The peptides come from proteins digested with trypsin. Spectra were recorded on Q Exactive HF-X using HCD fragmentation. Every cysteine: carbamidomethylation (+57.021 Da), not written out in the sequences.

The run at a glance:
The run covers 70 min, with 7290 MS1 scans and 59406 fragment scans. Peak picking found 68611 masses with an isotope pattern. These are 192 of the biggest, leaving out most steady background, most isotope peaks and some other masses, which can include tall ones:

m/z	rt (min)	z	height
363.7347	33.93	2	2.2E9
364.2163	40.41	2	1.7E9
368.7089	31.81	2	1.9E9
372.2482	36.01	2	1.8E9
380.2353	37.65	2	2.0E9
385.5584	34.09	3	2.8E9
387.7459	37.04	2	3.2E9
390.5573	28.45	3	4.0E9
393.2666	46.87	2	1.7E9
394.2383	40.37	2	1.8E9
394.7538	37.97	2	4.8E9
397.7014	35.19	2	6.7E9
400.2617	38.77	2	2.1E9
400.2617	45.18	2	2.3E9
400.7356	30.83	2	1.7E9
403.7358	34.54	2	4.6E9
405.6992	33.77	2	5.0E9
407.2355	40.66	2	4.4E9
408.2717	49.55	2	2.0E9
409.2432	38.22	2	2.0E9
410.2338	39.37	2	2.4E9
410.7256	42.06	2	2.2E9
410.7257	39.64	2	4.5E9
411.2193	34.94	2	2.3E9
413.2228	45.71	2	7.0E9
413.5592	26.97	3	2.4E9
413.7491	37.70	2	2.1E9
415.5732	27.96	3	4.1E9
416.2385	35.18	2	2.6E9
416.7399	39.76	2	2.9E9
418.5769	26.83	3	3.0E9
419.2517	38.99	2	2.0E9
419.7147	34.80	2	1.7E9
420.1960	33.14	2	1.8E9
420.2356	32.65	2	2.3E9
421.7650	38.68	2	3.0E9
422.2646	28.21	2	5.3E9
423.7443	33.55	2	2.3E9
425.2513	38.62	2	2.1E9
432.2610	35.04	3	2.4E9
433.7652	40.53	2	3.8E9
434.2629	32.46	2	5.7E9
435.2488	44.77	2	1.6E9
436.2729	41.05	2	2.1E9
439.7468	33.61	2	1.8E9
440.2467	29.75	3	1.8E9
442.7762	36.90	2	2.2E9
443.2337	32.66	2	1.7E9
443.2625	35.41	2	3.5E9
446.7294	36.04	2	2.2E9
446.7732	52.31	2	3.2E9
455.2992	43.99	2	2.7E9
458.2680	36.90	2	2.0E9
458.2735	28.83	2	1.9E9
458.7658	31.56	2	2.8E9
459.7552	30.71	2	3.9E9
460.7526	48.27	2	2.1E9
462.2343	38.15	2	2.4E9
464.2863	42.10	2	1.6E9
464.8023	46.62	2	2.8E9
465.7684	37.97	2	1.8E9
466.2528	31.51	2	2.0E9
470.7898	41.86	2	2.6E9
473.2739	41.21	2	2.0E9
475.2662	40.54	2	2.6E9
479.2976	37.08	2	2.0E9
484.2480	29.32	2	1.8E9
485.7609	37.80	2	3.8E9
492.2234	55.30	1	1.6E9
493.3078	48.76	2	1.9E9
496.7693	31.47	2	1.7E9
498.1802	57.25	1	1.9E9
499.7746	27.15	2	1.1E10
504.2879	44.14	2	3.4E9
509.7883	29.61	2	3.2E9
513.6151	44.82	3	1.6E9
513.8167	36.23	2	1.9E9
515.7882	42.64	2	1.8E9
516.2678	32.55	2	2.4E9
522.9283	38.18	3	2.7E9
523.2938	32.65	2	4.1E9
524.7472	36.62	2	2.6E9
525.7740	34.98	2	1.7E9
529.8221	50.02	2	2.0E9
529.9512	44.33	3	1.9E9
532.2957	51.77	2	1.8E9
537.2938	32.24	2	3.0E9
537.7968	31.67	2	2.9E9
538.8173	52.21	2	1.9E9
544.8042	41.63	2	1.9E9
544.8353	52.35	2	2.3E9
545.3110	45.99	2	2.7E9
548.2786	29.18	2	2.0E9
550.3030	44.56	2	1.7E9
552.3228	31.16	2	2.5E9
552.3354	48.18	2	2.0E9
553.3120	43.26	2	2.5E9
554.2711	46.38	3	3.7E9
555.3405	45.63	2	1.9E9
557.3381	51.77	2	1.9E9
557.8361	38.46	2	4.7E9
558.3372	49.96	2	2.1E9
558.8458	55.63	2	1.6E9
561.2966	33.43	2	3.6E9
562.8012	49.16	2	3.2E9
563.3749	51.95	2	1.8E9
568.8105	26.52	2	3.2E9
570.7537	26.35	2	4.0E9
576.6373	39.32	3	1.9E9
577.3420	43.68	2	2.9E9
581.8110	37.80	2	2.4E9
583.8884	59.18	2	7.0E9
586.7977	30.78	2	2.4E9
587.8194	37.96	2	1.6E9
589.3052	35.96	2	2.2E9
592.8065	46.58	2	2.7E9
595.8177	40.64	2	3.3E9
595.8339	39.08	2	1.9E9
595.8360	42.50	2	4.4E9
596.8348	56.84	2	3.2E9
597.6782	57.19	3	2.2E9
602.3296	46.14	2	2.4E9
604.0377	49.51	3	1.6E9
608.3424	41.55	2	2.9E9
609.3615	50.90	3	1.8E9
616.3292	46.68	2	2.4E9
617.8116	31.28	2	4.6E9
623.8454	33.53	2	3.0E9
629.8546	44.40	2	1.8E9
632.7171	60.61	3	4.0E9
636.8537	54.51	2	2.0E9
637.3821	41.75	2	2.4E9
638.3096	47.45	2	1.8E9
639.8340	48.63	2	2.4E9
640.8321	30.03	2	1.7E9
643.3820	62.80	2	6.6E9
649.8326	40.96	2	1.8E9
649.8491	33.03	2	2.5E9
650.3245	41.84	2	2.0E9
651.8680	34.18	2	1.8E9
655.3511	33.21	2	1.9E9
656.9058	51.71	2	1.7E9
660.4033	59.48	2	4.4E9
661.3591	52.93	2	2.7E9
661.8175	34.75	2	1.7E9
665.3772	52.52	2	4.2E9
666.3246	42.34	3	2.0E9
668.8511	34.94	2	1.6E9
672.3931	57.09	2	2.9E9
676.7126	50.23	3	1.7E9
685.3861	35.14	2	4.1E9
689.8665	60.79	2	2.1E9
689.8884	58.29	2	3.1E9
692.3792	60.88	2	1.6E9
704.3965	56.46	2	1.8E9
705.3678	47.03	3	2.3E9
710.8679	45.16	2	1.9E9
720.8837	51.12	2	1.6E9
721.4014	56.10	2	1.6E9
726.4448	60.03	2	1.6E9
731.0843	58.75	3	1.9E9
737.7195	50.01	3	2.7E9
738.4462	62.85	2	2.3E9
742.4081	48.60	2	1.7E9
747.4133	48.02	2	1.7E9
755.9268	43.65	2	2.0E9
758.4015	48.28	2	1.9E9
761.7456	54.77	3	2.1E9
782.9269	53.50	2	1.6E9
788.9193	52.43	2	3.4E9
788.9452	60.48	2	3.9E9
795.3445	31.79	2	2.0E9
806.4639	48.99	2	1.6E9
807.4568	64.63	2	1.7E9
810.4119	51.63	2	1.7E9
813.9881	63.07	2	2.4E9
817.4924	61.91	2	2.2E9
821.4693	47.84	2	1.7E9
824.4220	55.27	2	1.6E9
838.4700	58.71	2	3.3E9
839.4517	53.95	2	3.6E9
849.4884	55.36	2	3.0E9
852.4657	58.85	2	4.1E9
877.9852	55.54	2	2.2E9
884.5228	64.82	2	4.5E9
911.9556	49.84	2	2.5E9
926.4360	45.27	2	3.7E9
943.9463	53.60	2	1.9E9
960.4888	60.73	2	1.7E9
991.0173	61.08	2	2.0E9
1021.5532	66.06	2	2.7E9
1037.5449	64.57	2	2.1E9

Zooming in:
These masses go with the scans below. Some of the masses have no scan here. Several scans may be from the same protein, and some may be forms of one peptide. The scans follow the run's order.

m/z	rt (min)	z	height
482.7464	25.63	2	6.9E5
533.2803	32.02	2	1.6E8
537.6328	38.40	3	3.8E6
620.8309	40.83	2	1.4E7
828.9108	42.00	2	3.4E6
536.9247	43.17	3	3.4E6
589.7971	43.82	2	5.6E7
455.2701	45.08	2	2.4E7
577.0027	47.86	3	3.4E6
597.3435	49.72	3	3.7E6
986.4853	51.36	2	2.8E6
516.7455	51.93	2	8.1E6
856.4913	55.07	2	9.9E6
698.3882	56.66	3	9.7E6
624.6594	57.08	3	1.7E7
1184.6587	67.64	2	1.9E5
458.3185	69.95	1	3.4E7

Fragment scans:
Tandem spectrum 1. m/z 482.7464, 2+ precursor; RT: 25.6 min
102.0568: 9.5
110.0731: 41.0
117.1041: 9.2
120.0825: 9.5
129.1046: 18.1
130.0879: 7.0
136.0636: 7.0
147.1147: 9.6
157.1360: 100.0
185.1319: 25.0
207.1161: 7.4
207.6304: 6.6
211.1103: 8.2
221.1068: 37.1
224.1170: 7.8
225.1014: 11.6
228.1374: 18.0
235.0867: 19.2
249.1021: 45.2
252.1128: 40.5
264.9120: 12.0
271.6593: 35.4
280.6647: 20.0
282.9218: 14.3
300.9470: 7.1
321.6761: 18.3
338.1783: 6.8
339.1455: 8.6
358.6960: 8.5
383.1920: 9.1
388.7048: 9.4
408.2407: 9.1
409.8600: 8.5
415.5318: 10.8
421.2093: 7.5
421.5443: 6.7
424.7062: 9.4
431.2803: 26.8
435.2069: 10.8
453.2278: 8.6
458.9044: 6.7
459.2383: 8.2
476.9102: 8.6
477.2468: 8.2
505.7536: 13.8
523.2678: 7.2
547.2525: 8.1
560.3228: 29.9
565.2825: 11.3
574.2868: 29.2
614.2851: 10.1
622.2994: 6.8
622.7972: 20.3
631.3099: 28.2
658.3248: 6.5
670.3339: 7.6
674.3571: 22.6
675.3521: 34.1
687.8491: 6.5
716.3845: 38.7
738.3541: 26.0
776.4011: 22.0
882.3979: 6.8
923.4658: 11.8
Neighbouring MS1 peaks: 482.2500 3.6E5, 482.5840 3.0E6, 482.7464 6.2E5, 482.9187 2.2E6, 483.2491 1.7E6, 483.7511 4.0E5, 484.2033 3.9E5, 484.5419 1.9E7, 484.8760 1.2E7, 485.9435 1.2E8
Identified fragments:
immonium H 110.0731
y1-H2O 129.1046
y1-NH3 130.0879
y1 147.1147
a2 221.1068
b2 249.1021
y6²⁺ 358.6960
y3 435.2069
y6 716.3845
Peptide call: (pyro)-QHPAICQK
Estimated probability: 75%
Next best: something else [25%]

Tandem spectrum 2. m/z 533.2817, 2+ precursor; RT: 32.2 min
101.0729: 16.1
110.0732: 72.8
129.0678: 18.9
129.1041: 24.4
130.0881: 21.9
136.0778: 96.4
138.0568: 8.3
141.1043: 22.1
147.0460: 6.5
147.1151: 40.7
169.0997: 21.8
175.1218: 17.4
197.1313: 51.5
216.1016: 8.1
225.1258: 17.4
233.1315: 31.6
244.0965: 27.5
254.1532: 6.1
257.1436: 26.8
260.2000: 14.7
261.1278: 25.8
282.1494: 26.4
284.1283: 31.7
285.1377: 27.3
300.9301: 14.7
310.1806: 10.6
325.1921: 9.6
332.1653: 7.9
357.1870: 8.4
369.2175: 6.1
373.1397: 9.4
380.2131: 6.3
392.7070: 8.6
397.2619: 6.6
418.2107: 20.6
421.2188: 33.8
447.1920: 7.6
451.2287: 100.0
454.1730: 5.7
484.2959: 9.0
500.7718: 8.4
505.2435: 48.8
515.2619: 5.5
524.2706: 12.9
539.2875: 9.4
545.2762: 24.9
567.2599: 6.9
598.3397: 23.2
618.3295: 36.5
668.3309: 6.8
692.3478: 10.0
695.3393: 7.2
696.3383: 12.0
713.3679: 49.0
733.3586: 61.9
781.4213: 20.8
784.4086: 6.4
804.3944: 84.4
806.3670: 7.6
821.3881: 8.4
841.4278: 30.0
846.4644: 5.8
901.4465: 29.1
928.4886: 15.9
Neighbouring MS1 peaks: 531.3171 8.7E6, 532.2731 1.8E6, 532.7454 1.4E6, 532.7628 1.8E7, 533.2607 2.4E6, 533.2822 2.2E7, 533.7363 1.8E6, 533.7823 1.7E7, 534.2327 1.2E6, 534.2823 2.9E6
Identified fragments:
immonium Q 101.0729
immonium H 110.0732
y1-H2O 129.1041
y1-NH3 130.0881
y1 147.1151
a2 197.1313
b2 225.1258
int. GAD 244.0965
a3 254.1532
y2 260.2000
b3 282.1494
y6²⁺ 357.1870
y7²⁺ 392.7070
y3 397.2619
y8²⁺ 421.2188
int. DNSH 454.1730
y4 484.2959
precursor-H2O²⁺ 524.2706
y5 598.3397
y6-NH3 696.3383
y6 713.3679
y7 784.4086
y8 841.4278
Peptide call: (pyro)-QIGADNSHLK
Estimated probability: 90%
Next best: none
Further peaks fit a co-eluting peptide: YPADLSGGER [z=2] - y1 175.1218, b2 261.1278, b3 332.1653, y4 418.2107, b4 447.1920, y5 505.2435, y6 618.3295, y7 733.3586, y8 804.3944, y9 901.4465

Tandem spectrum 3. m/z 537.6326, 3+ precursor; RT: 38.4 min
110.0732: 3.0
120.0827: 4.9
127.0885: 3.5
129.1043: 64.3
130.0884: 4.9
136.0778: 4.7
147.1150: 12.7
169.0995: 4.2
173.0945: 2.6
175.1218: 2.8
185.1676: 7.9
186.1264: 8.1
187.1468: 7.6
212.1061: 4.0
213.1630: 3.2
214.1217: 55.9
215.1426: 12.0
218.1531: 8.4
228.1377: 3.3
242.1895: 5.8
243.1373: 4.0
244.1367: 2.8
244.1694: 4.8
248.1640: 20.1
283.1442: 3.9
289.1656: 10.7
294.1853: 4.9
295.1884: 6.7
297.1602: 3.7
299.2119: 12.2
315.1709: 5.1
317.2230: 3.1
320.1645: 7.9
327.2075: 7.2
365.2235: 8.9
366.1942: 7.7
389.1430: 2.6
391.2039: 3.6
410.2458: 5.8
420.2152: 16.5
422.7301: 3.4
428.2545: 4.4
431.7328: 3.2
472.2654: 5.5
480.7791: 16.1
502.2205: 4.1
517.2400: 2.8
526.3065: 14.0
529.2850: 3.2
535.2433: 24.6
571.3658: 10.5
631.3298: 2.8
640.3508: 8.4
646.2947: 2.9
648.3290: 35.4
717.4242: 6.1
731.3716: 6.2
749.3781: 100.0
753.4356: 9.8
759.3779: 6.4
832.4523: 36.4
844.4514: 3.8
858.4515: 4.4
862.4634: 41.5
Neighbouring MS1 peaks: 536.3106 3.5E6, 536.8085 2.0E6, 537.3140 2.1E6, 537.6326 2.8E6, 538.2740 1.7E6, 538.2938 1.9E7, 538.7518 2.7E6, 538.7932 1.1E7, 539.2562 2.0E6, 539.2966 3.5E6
Identified fragments:
y1-H2O 129.1043
y1-NH3 130.0884
y1 147.1150
a2 215.1426
b2 243.1373
y2 244.1694
int. PNA 283.1442
int. VIN 327.2075
y5 526.3065
y6 640.3508
b5 646.2947
y7 753.4356
b6 759.3779
b7 858.4515
Peptide call: IEKDCLVINPNAPK
Estimated probability: 99%
Next best: none

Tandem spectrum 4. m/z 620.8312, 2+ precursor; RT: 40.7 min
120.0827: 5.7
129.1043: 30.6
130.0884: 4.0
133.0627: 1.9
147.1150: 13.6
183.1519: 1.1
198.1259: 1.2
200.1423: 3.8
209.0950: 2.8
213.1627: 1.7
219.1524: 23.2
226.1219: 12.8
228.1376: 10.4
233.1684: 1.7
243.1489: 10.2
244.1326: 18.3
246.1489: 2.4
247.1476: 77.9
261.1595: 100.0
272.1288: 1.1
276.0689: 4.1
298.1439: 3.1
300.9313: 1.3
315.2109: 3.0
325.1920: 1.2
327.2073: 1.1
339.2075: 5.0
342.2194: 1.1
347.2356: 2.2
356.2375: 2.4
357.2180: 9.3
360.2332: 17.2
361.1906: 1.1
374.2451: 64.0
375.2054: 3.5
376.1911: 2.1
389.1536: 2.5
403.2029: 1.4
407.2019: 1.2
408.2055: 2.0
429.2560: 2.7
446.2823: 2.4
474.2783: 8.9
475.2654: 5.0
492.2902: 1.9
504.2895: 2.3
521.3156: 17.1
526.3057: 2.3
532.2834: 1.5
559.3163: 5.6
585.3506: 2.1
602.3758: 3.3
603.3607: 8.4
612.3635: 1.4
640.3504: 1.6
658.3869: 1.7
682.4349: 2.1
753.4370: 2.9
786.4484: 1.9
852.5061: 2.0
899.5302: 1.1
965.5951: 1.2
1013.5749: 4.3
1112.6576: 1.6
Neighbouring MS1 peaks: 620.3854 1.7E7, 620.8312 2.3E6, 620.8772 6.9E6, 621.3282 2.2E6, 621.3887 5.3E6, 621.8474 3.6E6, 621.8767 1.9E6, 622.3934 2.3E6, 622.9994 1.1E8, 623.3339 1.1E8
Relative to scan 3, the neutral mass is about 370.23 Da lighter. Shared peaks include scan 3's y1, y5, y6 and y7. Shifted by that mass: scan 3's b5 to 276.0689 (b2 here), b6 to 389.1536 (b3 here).
Identified fragments:
y1-H2O 129.1043
y1-NH3 130.0884
y1 147.1150
b2 276.0689
y3 315.2109
b3 389.1536
y4 429.2560
y5 526.3057
y6 640.3504
y7 753.4370
y8 852.5061
y9 965.5951
Peptide call: DCLVINPNAPK
Estimated probability: 90%
Next best: none

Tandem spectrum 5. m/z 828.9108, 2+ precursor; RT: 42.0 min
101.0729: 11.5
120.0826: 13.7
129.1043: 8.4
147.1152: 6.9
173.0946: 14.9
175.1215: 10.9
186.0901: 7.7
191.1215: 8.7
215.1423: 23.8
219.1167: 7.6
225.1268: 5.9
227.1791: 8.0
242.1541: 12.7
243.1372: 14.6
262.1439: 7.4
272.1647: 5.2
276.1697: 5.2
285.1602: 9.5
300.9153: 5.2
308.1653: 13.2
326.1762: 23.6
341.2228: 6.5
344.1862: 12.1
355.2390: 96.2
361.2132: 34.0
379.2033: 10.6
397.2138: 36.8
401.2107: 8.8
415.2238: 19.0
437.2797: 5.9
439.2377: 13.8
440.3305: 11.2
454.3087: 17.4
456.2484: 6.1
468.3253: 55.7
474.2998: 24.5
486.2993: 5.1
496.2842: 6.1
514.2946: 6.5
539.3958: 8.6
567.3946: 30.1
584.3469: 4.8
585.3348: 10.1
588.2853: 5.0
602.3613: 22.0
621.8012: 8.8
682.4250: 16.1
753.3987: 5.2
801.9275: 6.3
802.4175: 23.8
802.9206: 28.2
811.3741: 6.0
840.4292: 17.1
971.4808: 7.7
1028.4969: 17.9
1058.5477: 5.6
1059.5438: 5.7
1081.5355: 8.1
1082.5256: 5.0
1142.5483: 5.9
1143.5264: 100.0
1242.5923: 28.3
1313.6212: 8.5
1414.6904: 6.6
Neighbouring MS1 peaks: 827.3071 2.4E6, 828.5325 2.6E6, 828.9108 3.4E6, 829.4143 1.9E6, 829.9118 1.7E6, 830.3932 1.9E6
Identified fragments:
immonium Q 101.0729
y1 175.1215
a2 215.1423
b2-H2O 225.1268
b2 243.1372
int. TAV 272.1647
y2 276.1697
b3-H2O 326.1762
b3 344.1862
b4-H2O 397.2138
b4 415.2238
y3 439.2377
a5 486.2993
b5-H2O 496.2842
b5 514.2946
y11²⁺ 621.8012
y6 753.3987
y7 840.4292
y8 971.4808
y9 1028.4969
y10 1143.5264
y11 1242.5923
y12 1313.6212
y13 1414.6904
Peptide call: EITAVN(deam)GMSSQVYTR
Estimated probability: 99%
Next best: none

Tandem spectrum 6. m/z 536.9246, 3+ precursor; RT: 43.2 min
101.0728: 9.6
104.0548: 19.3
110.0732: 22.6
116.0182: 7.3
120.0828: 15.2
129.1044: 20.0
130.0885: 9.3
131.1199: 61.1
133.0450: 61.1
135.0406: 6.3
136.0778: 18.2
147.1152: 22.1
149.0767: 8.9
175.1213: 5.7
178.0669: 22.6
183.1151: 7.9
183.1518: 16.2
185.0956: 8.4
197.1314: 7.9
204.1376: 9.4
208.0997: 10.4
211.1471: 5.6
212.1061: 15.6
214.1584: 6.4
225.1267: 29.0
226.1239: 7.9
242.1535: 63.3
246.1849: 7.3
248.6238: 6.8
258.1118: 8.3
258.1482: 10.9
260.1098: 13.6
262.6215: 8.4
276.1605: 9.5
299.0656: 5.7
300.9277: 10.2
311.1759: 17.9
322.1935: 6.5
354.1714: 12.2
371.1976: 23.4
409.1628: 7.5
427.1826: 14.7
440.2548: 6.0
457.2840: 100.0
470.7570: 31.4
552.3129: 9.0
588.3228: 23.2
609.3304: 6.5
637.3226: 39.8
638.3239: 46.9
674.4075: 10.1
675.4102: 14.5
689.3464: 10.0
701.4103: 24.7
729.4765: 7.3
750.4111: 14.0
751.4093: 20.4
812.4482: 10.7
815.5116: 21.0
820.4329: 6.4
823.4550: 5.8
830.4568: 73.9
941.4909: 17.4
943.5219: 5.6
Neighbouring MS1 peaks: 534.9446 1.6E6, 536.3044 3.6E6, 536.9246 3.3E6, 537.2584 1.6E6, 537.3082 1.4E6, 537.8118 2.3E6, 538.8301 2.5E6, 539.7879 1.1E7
Identified fragments:
immonium H 110.0732
y1-H2O 129.1044
y1-NH3 130.0885
immonium C(cam) 133.0450
immonium Y 136.0778
y1 147.1152
y2-H2O 258.1482
y2 276.1605
y4 552.3129
y10²⁺ 609.3304
y11²⁺ 689.3464
Peptide call: ACCAHCALIYLEK
Estimated probability: 90%
Next best: none
Further peaks fit a co-eluting peptide: LQELMPNVK [z=2] - b2 242.1535, y2 246.1849, b3 371.1976, y4 457.2840, y5 588.3228, y6 701.4103, y7 830.4568

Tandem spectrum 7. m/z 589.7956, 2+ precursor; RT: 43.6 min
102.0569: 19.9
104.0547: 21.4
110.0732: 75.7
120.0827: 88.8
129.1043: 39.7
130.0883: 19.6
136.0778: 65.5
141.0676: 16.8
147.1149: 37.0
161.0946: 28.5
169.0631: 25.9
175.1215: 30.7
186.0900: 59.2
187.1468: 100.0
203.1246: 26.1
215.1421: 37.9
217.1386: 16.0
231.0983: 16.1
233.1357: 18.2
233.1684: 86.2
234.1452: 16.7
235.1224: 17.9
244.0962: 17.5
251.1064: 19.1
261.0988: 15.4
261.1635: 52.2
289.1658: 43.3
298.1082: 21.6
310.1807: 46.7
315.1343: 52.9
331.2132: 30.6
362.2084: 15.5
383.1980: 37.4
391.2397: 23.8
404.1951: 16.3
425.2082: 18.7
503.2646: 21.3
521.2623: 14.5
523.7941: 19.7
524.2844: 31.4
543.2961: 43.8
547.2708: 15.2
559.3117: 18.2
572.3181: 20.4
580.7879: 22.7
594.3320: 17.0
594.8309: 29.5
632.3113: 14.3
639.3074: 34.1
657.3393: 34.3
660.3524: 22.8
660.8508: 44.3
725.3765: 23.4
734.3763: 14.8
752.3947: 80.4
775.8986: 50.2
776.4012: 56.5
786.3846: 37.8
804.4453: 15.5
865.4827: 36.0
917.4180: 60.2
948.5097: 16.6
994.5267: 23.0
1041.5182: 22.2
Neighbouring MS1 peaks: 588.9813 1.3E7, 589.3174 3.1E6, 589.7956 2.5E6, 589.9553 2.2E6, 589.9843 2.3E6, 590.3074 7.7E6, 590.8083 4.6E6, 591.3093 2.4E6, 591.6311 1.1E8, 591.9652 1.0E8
Identified fragments:
immonium E 102.0569
immonium M 104.0547
immonium F 120.0827
y1 175.1215
a2 233.1684
b2 261.1635
y3 331.2132
y5 543.2961
y6 657.3393
y7 786.3846
Peptide call: FLMENPDVGR with an M+1 precursor
Estimated probability: 90%
Next best: HPDFQYPFK [5%]
Another sequence also explains some of the peaks.
Further peaks fit a co-eluting peptide: ANEIIDVDYK [z=2] - y1 147.1149, b2 186.0900, y2 310.1807, b3 315.1343, y3 425.2082, y5 639.3074, y6 752.3947, y7 865.4827, y8 994.5267

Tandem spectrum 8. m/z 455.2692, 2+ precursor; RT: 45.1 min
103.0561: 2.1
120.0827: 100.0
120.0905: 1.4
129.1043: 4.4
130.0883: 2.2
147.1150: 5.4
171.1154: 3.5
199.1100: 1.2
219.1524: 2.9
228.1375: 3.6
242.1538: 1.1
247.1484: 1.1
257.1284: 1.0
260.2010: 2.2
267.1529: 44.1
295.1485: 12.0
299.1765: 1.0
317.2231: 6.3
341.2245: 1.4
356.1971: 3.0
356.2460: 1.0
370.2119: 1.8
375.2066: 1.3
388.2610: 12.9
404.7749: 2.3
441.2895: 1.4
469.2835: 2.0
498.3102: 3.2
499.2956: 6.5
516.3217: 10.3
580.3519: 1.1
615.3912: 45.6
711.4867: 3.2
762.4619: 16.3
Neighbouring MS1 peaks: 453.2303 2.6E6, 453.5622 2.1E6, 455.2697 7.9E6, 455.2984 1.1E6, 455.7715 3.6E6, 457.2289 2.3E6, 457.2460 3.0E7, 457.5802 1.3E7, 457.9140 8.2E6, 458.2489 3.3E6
Identified fragments:
immonium F 120.0827
y1-H2O 129.1043
y1-NH3 130.0883
y1 147.1150
int. GL 171.1154
int. FV-CO 219.1524
int. VQ 228.1375
int. AGL 242.1538
int. FV 247.1484
int. QAG 257.1284
y2 260.2010
a2 267.1529
b2 295.1485
int. VQA 299.1765
y3 317.2231
int. VQAG 356.1971
int. QAGL 370.2119
int. FVQ 375.2066
y4 388.2610
y5-NH3 499.2956
y5 516.3217
y6 615.3912
y7 762.4619
Peptide call: FFVQAGLK
Estimated probability: 99%
Next best: none

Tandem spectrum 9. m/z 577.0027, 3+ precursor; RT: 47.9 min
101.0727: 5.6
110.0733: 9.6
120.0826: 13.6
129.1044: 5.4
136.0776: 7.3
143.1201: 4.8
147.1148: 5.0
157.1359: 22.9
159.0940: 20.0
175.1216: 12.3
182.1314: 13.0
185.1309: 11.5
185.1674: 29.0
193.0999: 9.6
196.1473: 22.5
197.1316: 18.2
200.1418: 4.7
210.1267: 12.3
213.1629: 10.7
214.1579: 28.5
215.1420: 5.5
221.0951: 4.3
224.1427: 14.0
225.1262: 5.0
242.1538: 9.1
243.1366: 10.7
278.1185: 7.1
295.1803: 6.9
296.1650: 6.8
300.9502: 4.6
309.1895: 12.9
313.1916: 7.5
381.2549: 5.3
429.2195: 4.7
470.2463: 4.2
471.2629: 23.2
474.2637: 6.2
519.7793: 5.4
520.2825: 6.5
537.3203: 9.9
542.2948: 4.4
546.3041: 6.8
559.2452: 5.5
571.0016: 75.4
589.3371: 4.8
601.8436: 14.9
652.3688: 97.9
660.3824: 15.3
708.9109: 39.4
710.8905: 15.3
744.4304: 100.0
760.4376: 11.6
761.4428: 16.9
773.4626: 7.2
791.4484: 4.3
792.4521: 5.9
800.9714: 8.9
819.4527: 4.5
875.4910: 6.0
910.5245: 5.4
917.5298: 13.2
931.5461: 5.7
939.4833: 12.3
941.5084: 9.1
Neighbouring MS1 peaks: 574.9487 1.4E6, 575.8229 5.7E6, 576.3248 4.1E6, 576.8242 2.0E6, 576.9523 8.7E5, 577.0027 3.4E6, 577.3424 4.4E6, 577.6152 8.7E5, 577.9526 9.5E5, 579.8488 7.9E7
Identified fragments:
a1 101.0727
immonium Y 136.0776
int. LA-CO 157.1359
y1 175.1216
int. LA 185.1309
int. IT-H2O 197.1316
a2 214.1579
int. IT 215.1420
b2-H2O 224.1427
b2-NH3 225.1262
b2 242.1538
b3-H2O 295.1803
b3-NH3 296.1650
b3 313.1916
y9²⁺ 537.3203
precursor-H2O³⁺ 571.0016
y10²⁺ 601.8436
y11²⁺ 652.3688
y12²⁺ 708.9109
y13²⁺ 744.4304
y14-NH3²⁺ 792.4521
y14²⁺ 800.9714
y8 917.5298
Peptide call: QLAITERPGLQALYR
Estimated probability: 99%
Next best: none

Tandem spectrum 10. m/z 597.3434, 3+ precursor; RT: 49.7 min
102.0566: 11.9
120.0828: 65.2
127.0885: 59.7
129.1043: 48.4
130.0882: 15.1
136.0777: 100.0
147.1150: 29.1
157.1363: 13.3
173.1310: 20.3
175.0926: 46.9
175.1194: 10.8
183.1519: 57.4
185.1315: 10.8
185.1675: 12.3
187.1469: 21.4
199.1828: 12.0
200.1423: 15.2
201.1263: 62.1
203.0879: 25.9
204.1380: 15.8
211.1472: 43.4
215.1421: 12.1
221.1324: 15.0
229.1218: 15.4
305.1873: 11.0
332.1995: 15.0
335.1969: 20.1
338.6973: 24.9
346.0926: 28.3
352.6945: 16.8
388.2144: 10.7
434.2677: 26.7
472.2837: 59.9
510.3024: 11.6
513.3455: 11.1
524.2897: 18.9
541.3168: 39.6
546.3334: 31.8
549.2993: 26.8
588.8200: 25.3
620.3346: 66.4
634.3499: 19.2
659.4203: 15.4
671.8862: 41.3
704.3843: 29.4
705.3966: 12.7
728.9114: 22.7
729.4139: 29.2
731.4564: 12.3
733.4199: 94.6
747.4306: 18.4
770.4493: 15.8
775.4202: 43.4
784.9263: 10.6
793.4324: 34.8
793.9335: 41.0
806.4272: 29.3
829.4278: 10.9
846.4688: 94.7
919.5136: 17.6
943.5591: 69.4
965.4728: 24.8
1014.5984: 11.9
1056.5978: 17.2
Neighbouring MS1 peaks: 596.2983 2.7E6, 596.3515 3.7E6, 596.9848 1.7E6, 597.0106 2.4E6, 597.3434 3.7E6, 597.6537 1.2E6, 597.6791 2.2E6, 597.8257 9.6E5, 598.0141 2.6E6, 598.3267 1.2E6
Identified fragments:
y1-H2O 129.1043
y1-NH3 130.0882
immonium Y 136.0777
y1 147.1150
b2 200.1423
y3 335.1969
b6²⁺ 352.6945
b7²⁺ 388.2144
y4 434.2677
y9²⁺ 472.2837
int. PLLAD 510.3024
b5-NH3 524.2897
b5 541.3168
y5 549.2993
y6 620.3346
b6 704.3843
y7 733.4199
a7 747.4306
b7 775.4202
b8-NH3 829.4278
y9 943.5591
y10 1014.5984
b10 1056.5978
Peptide call: KAINNYAAPLLADVSTK with an M+1 precursor
Estimated probability: 99%
Next best: none

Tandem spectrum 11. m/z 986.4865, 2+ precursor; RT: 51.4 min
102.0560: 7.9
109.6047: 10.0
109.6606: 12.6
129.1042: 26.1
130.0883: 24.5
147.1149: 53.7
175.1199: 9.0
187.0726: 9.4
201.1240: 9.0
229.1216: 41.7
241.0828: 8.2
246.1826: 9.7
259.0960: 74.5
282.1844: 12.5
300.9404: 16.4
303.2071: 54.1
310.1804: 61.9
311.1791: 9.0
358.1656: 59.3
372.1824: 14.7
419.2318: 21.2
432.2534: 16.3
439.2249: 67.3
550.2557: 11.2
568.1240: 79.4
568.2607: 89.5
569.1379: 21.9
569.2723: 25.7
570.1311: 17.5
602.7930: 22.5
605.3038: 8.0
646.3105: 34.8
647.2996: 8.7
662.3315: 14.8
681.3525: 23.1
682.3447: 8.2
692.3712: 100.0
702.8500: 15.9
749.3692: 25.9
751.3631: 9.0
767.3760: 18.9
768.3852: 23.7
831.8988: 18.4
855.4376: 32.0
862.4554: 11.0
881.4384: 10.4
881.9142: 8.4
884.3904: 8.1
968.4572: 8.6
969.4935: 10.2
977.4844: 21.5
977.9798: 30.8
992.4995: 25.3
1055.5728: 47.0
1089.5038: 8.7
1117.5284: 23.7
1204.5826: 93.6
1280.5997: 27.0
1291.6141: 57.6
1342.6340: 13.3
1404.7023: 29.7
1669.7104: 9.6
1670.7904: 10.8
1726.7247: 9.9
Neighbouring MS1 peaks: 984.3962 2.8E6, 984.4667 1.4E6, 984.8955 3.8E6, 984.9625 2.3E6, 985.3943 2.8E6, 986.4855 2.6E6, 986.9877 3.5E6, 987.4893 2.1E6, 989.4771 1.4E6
Identified fragments:
immonium E 102.0560
y1-H2O 129.1042
y1-NH3 130.0883
y1 147.1149
int. EG 187.0726
int. LS 201.1240
int. VE 229.1216
y2 246.1826
int. EE 259.0960
a3 282.1844
y3 303.2071
b3 310.1804
int. VEE 358.1656
int. EEL 372.1824
y4 432.2534
b4 439.2249
b5-H2O 550.2557
y10²⁺ 602.7930
y11²⁺ 646.3105
b6 681.3525
y6 692.3712
y12²⁺ 702.8500
b7-NH3 751.3631
y13²⁺ 767.3760
b7 768.3852
y14²⁺ 831.8988
y7 855.4376
y15²⁺ 881.4384
precursor-H2O²⁺ 977.4844
precursor-NH3²⁺ 977.9798
y8 992.4995
y9-H2O 1089.5038
b10 1117.5284
y10 1204.5826
b11 1280.5997
y11 1291.6141
y12 1404.7023
Peptide call: (pyro)-QVVEELSPDHYPYEGVK
Estimated probability: 99%
Next best: none

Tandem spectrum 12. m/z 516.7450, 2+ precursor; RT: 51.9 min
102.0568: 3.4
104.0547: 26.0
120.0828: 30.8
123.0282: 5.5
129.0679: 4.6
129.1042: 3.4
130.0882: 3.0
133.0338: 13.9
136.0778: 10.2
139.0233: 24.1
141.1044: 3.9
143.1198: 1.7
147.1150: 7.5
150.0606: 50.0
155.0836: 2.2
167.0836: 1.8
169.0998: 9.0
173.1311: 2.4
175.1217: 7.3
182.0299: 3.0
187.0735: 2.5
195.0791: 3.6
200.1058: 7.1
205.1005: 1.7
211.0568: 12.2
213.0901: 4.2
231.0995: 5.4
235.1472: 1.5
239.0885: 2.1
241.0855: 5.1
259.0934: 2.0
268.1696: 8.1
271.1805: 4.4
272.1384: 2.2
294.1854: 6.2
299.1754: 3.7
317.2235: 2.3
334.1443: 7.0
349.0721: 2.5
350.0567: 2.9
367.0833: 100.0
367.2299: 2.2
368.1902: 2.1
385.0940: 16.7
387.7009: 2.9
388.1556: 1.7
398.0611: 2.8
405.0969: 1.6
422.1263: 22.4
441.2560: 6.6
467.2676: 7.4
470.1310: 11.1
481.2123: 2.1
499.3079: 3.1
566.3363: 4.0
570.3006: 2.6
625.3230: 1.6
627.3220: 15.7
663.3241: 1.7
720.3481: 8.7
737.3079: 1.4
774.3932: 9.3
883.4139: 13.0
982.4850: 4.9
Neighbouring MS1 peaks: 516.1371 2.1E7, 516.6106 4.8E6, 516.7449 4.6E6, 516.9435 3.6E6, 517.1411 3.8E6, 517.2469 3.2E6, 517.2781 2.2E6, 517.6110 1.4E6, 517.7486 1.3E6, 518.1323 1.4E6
Identified fragments:
a1 102.0568
immonium F 120.0828
y1-H2O 129.1042
y1-NH3 130.0882
y1 147.1150
a2 231.0995
b2-H2O 241.0855
b2 259.0934
y2 294.1854
y6²⁺ 387.7009
b3-H2O 388.1556
y3 441.2560
y4 570.3006
y5 627.3220
y6 774.3932
Peptide call: EEFGEFFK
Estimated probability: 99%
Next best: none

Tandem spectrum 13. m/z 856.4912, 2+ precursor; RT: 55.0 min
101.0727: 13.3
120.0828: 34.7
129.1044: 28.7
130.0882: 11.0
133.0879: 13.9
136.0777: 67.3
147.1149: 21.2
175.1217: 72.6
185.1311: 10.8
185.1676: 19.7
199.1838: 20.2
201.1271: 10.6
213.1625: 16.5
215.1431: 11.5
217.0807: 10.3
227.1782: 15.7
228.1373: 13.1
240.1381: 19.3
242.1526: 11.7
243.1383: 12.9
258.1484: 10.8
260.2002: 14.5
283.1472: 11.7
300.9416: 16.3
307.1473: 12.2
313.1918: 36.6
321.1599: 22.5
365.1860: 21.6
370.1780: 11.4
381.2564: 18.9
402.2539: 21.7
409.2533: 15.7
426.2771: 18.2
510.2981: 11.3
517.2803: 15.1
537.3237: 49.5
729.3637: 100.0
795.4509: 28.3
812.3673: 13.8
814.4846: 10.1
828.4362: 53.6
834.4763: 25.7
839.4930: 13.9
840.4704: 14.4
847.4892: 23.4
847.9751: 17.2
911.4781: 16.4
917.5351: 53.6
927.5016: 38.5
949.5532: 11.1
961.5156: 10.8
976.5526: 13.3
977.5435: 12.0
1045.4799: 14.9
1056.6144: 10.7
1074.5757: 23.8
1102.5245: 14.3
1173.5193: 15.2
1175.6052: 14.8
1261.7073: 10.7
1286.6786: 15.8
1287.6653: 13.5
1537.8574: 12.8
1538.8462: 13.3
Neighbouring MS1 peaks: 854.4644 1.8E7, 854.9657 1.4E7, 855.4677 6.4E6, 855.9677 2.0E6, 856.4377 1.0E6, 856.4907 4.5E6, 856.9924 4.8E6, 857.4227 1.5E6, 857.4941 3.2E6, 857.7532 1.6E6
Compared with scan 9, this peptide measures about 17.02 Da lighter. Recurring here: that scan's y1, y8 and y9²⁺.
Identified fragments:
immonium Q 101.0727
immonium Y 136.0777
y1 175.1217
int. LQA 313.1918
y2-NH3 321.1599
a4 381.2564
b4 409.2533
int. LQAL 426.2771
b5 510.2981
y9²⁺ 537.3237
b7 795.4509
precursor-H2O²⁺ 847.4892
precursor-NH3²⁺ 847.9751
y8 917.5351
y9-NH3 1056.6144
b12 1261.7073
b14 1537.8574
Peptide call: (pyro)-QLAITERPGLQALYR
Estimated probability: 90%
Next best: none

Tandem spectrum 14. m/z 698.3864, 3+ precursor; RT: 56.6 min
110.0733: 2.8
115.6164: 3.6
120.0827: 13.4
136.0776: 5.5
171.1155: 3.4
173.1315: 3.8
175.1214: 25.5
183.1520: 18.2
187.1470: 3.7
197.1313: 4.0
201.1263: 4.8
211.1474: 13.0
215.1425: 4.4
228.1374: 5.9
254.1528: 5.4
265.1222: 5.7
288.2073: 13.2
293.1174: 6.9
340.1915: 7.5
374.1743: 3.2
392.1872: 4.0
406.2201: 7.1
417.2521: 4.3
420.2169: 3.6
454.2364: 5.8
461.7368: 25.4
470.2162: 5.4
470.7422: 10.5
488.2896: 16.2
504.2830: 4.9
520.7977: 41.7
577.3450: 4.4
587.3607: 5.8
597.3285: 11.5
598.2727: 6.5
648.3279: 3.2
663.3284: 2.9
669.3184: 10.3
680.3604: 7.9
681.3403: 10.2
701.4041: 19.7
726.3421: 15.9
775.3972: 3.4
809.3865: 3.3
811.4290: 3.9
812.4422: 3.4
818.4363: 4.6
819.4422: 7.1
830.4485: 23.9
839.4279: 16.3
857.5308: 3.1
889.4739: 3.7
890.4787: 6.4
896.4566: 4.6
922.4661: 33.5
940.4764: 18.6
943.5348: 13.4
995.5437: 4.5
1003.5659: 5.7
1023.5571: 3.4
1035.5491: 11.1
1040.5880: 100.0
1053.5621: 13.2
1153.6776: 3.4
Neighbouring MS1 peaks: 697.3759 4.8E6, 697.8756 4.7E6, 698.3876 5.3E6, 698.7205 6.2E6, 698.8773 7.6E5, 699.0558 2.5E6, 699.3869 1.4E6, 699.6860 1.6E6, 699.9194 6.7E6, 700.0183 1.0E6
Identified fragments:
immonium H 110.0733
immonium F 120.0827
int. GL 171.1155
y1 175.1214
int. LP-CO 183.1520
int. LT-CO 187.1470
int. LT-H2O 197.1313
int. LP 211.1474
int. LT 215.1425
y2 288.2073
int. PLE 340.1915
y3 417.2521
b10²⁺ 420.2169
int. PLEN 454.2364
b11-H2O²⁺ 461.7368
b5 470.2162
b11²⁺ 470.7422
y4 488.2896
y9²⁺ 520.7977
y10²⁺ 577.3450
y5 587.3607
b8 669.3184
y6 701.4041
b9 726.3421
a10 811.4290
y7-H2O 812.4422
y7 830.4485
b10 839.4279
b11-H2O 922.4661
b11 940.4764
y8 943.5348
y9-NH3 1023.5571
b12-H2O 1035.5491
y9 1040.5880
b12 1053.5621
y10 1153.6776
Peptide call: FGGHAGAAGLTLPLENVAELR
Estimated probability: 99%
Next best: none

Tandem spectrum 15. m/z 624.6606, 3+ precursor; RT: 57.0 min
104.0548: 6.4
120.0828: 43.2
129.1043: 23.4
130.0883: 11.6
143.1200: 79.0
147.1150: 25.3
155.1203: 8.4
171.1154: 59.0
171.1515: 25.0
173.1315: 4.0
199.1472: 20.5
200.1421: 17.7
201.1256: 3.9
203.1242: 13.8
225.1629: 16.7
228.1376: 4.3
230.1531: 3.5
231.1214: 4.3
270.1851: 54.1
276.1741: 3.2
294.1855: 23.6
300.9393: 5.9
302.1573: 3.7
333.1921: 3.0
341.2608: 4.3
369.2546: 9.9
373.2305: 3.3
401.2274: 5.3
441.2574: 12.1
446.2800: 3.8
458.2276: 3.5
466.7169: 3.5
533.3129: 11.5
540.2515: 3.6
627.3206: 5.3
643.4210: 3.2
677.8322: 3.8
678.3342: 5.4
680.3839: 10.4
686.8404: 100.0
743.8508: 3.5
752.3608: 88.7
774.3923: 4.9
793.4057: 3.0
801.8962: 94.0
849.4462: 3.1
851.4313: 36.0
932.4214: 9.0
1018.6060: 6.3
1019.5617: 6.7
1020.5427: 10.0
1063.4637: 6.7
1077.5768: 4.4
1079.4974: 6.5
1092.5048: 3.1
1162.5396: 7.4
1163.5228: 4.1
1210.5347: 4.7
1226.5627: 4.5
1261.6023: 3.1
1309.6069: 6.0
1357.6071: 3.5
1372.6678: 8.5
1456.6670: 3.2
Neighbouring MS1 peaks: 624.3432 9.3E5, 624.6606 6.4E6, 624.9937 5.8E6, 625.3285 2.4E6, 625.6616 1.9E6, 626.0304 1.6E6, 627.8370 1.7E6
Compared with scan 12, the neutral mass is about 839.48 Da heavier. The peaks in common include scan 12's y1, y2, y3, y5 and y6.
Identified fragments:
immonium M 104.0548
immonium F 120.0828
y1-H2O 129.1043
y1-NH3 130.0883
a2 143.1200
y1 147.1150
b2 171.1154
int. VV-CO 171.1515
int. VV 199.1472
int. VM-CO 203.1242
int. VM 231.1214
b3 270.1851
y2-H2O 276.1741
y2 294.1855
a4 341.2608
b4 369.2546
y3 441.2574
y5 627.3206
y11-H2O²⁺ 677.8322
y11-H2O²⁺ isotope 678.3342
y11²⁺ 686.8404
y12-NH3²⁺ 743.8508
y12²⁺ 752.3608
y6 774.3923
y13²⁺ 801.8962
y14²⁺ 851.4313
y11 1372.6678
Peptide call: GLVVMPSREEFGEFFK
Estimated probability: 99%
Next best: none

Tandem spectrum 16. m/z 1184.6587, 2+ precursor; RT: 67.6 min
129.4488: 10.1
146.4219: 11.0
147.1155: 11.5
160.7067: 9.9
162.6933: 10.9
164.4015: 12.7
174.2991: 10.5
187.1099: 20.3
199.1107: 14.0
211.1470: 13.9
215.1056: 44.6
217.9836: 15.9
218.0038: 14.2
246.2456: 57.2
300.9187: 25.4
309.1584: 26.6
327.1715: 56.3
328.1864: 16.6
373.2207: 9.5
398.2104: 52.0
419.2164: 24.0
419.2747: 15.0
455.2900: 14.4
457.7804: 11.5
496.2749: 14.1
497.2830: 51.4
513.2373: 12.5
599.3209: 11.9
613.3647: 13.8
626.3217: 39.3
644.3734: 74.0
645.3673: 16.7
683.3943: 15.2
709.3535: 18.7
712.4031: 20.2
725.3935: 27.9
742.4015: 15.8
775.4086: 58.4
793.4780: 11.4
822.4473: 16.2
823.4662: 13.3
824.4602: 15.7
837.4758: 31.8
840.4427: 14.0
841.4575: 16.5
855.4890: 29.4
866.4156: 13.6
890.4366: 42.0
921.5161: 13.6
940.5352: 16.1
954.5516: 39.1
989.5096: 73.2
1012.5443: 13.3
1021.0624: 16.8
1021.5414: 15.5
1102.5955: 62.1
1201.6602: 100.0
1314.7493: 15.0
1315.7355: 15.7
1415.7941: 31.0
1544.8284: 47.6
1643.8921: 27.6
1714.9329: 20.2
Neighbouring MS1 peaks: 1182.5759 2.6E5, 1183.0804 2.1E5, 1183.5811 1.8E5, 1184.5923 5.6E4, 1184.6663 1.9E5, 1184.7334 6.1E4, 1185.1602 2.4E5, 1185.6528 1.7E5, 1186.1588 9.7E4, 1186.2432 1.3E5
Identified fragments:
y1 147.1155
a2 187.1099
int. PT 199.1107
int. LP 211.1470
b2 215.1056
int. PTQ-H2O 309.1584
int. PTQ 327.1715
b3 328.1864
int. PTQA 398.2104
int. PTQAVE 626.3217
y6 644.3734
b7 725.3935
y7 775.4086
y15²⁺ 822.4473
b8 824.4602
y8 890.4366
y9 989.5096
y19-NH3²⁺ 1012.5443
y19²⁺ 1021.0624
y10 1102.5955
y11 1201.6602
y12 1314.7493
y13 1415.7941
y14 1544.8284
y15 1643.8921
y16 1714.9329
Peptide call: DVLPTQAVETIVIVDMPTDALK
Estimated probability: 99%
Next best: none

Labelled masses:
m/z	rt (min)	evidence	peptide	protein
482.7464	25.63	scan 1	(pyro)-QHPAICQK (uncertain)	recJ, if the peptide is right
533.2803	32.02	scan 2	(pyro)-QIGADNSHLK	recJ
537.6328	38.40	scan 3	IEKDCLVINPNAPK	recJ
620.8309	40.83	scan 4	DCLVINPNAPK	recJ
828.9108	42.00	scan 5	EITAVN(deam)GMSSQVYTR	Dihydrofolate reductase (A0A1D2LP81)
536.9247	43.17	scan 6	ACCAHCALIYLEK	DeoR/GlpR transcriptional regulator (A0A1D2K4F0)
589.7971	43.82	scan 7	FLMENPDVGR with an M+1 precursor	gyrB
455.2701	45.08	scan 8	FFVQAGLK	recJ
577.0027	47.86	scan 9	QLAITERPGLQALYR	recJ
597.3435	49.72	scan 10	KAINNYAAPLLADVSTK with an M+1 precursor	recJ
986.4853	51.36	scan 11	(pyro)-QVVEELSPDHYPYEGVK	Dihydrofolate reductase (A0A1D2LP81)
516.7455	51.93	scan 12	EEFGEFFK	recJ
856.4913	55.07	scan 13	(pyro)-QLAITERPGLQALYR	recJ
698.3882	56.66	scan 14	FGGHAGAAGLTLPLENVAELR	recJ
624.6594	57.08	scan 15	GLVVMPSREEFGEFFK	recJ
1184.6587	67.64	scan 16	DVLPTQAVETIVIVDMPTDALK	recJ
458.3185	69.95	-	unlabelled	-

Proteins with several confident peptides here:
- Scans 2, 3, 4, 8, 9, 10, 12, 13, 14, 15 and 16: 10 peptides of Single-stranded-DNA-specific exonuclease RecJ (recJ, A0A291KE20). These scans cover residues 242-264, 413-450, 499-508, 618-639, 663-678 and 721-734 of its 773 residues. Scan 1 may belong here too.
- Scans 5 and 11: 2 peptides of Dihydrofolate reductase (CNY62_05085, A0A1D2LP81). These scans cover residues 60-76 and 164-178 of its 178 residues.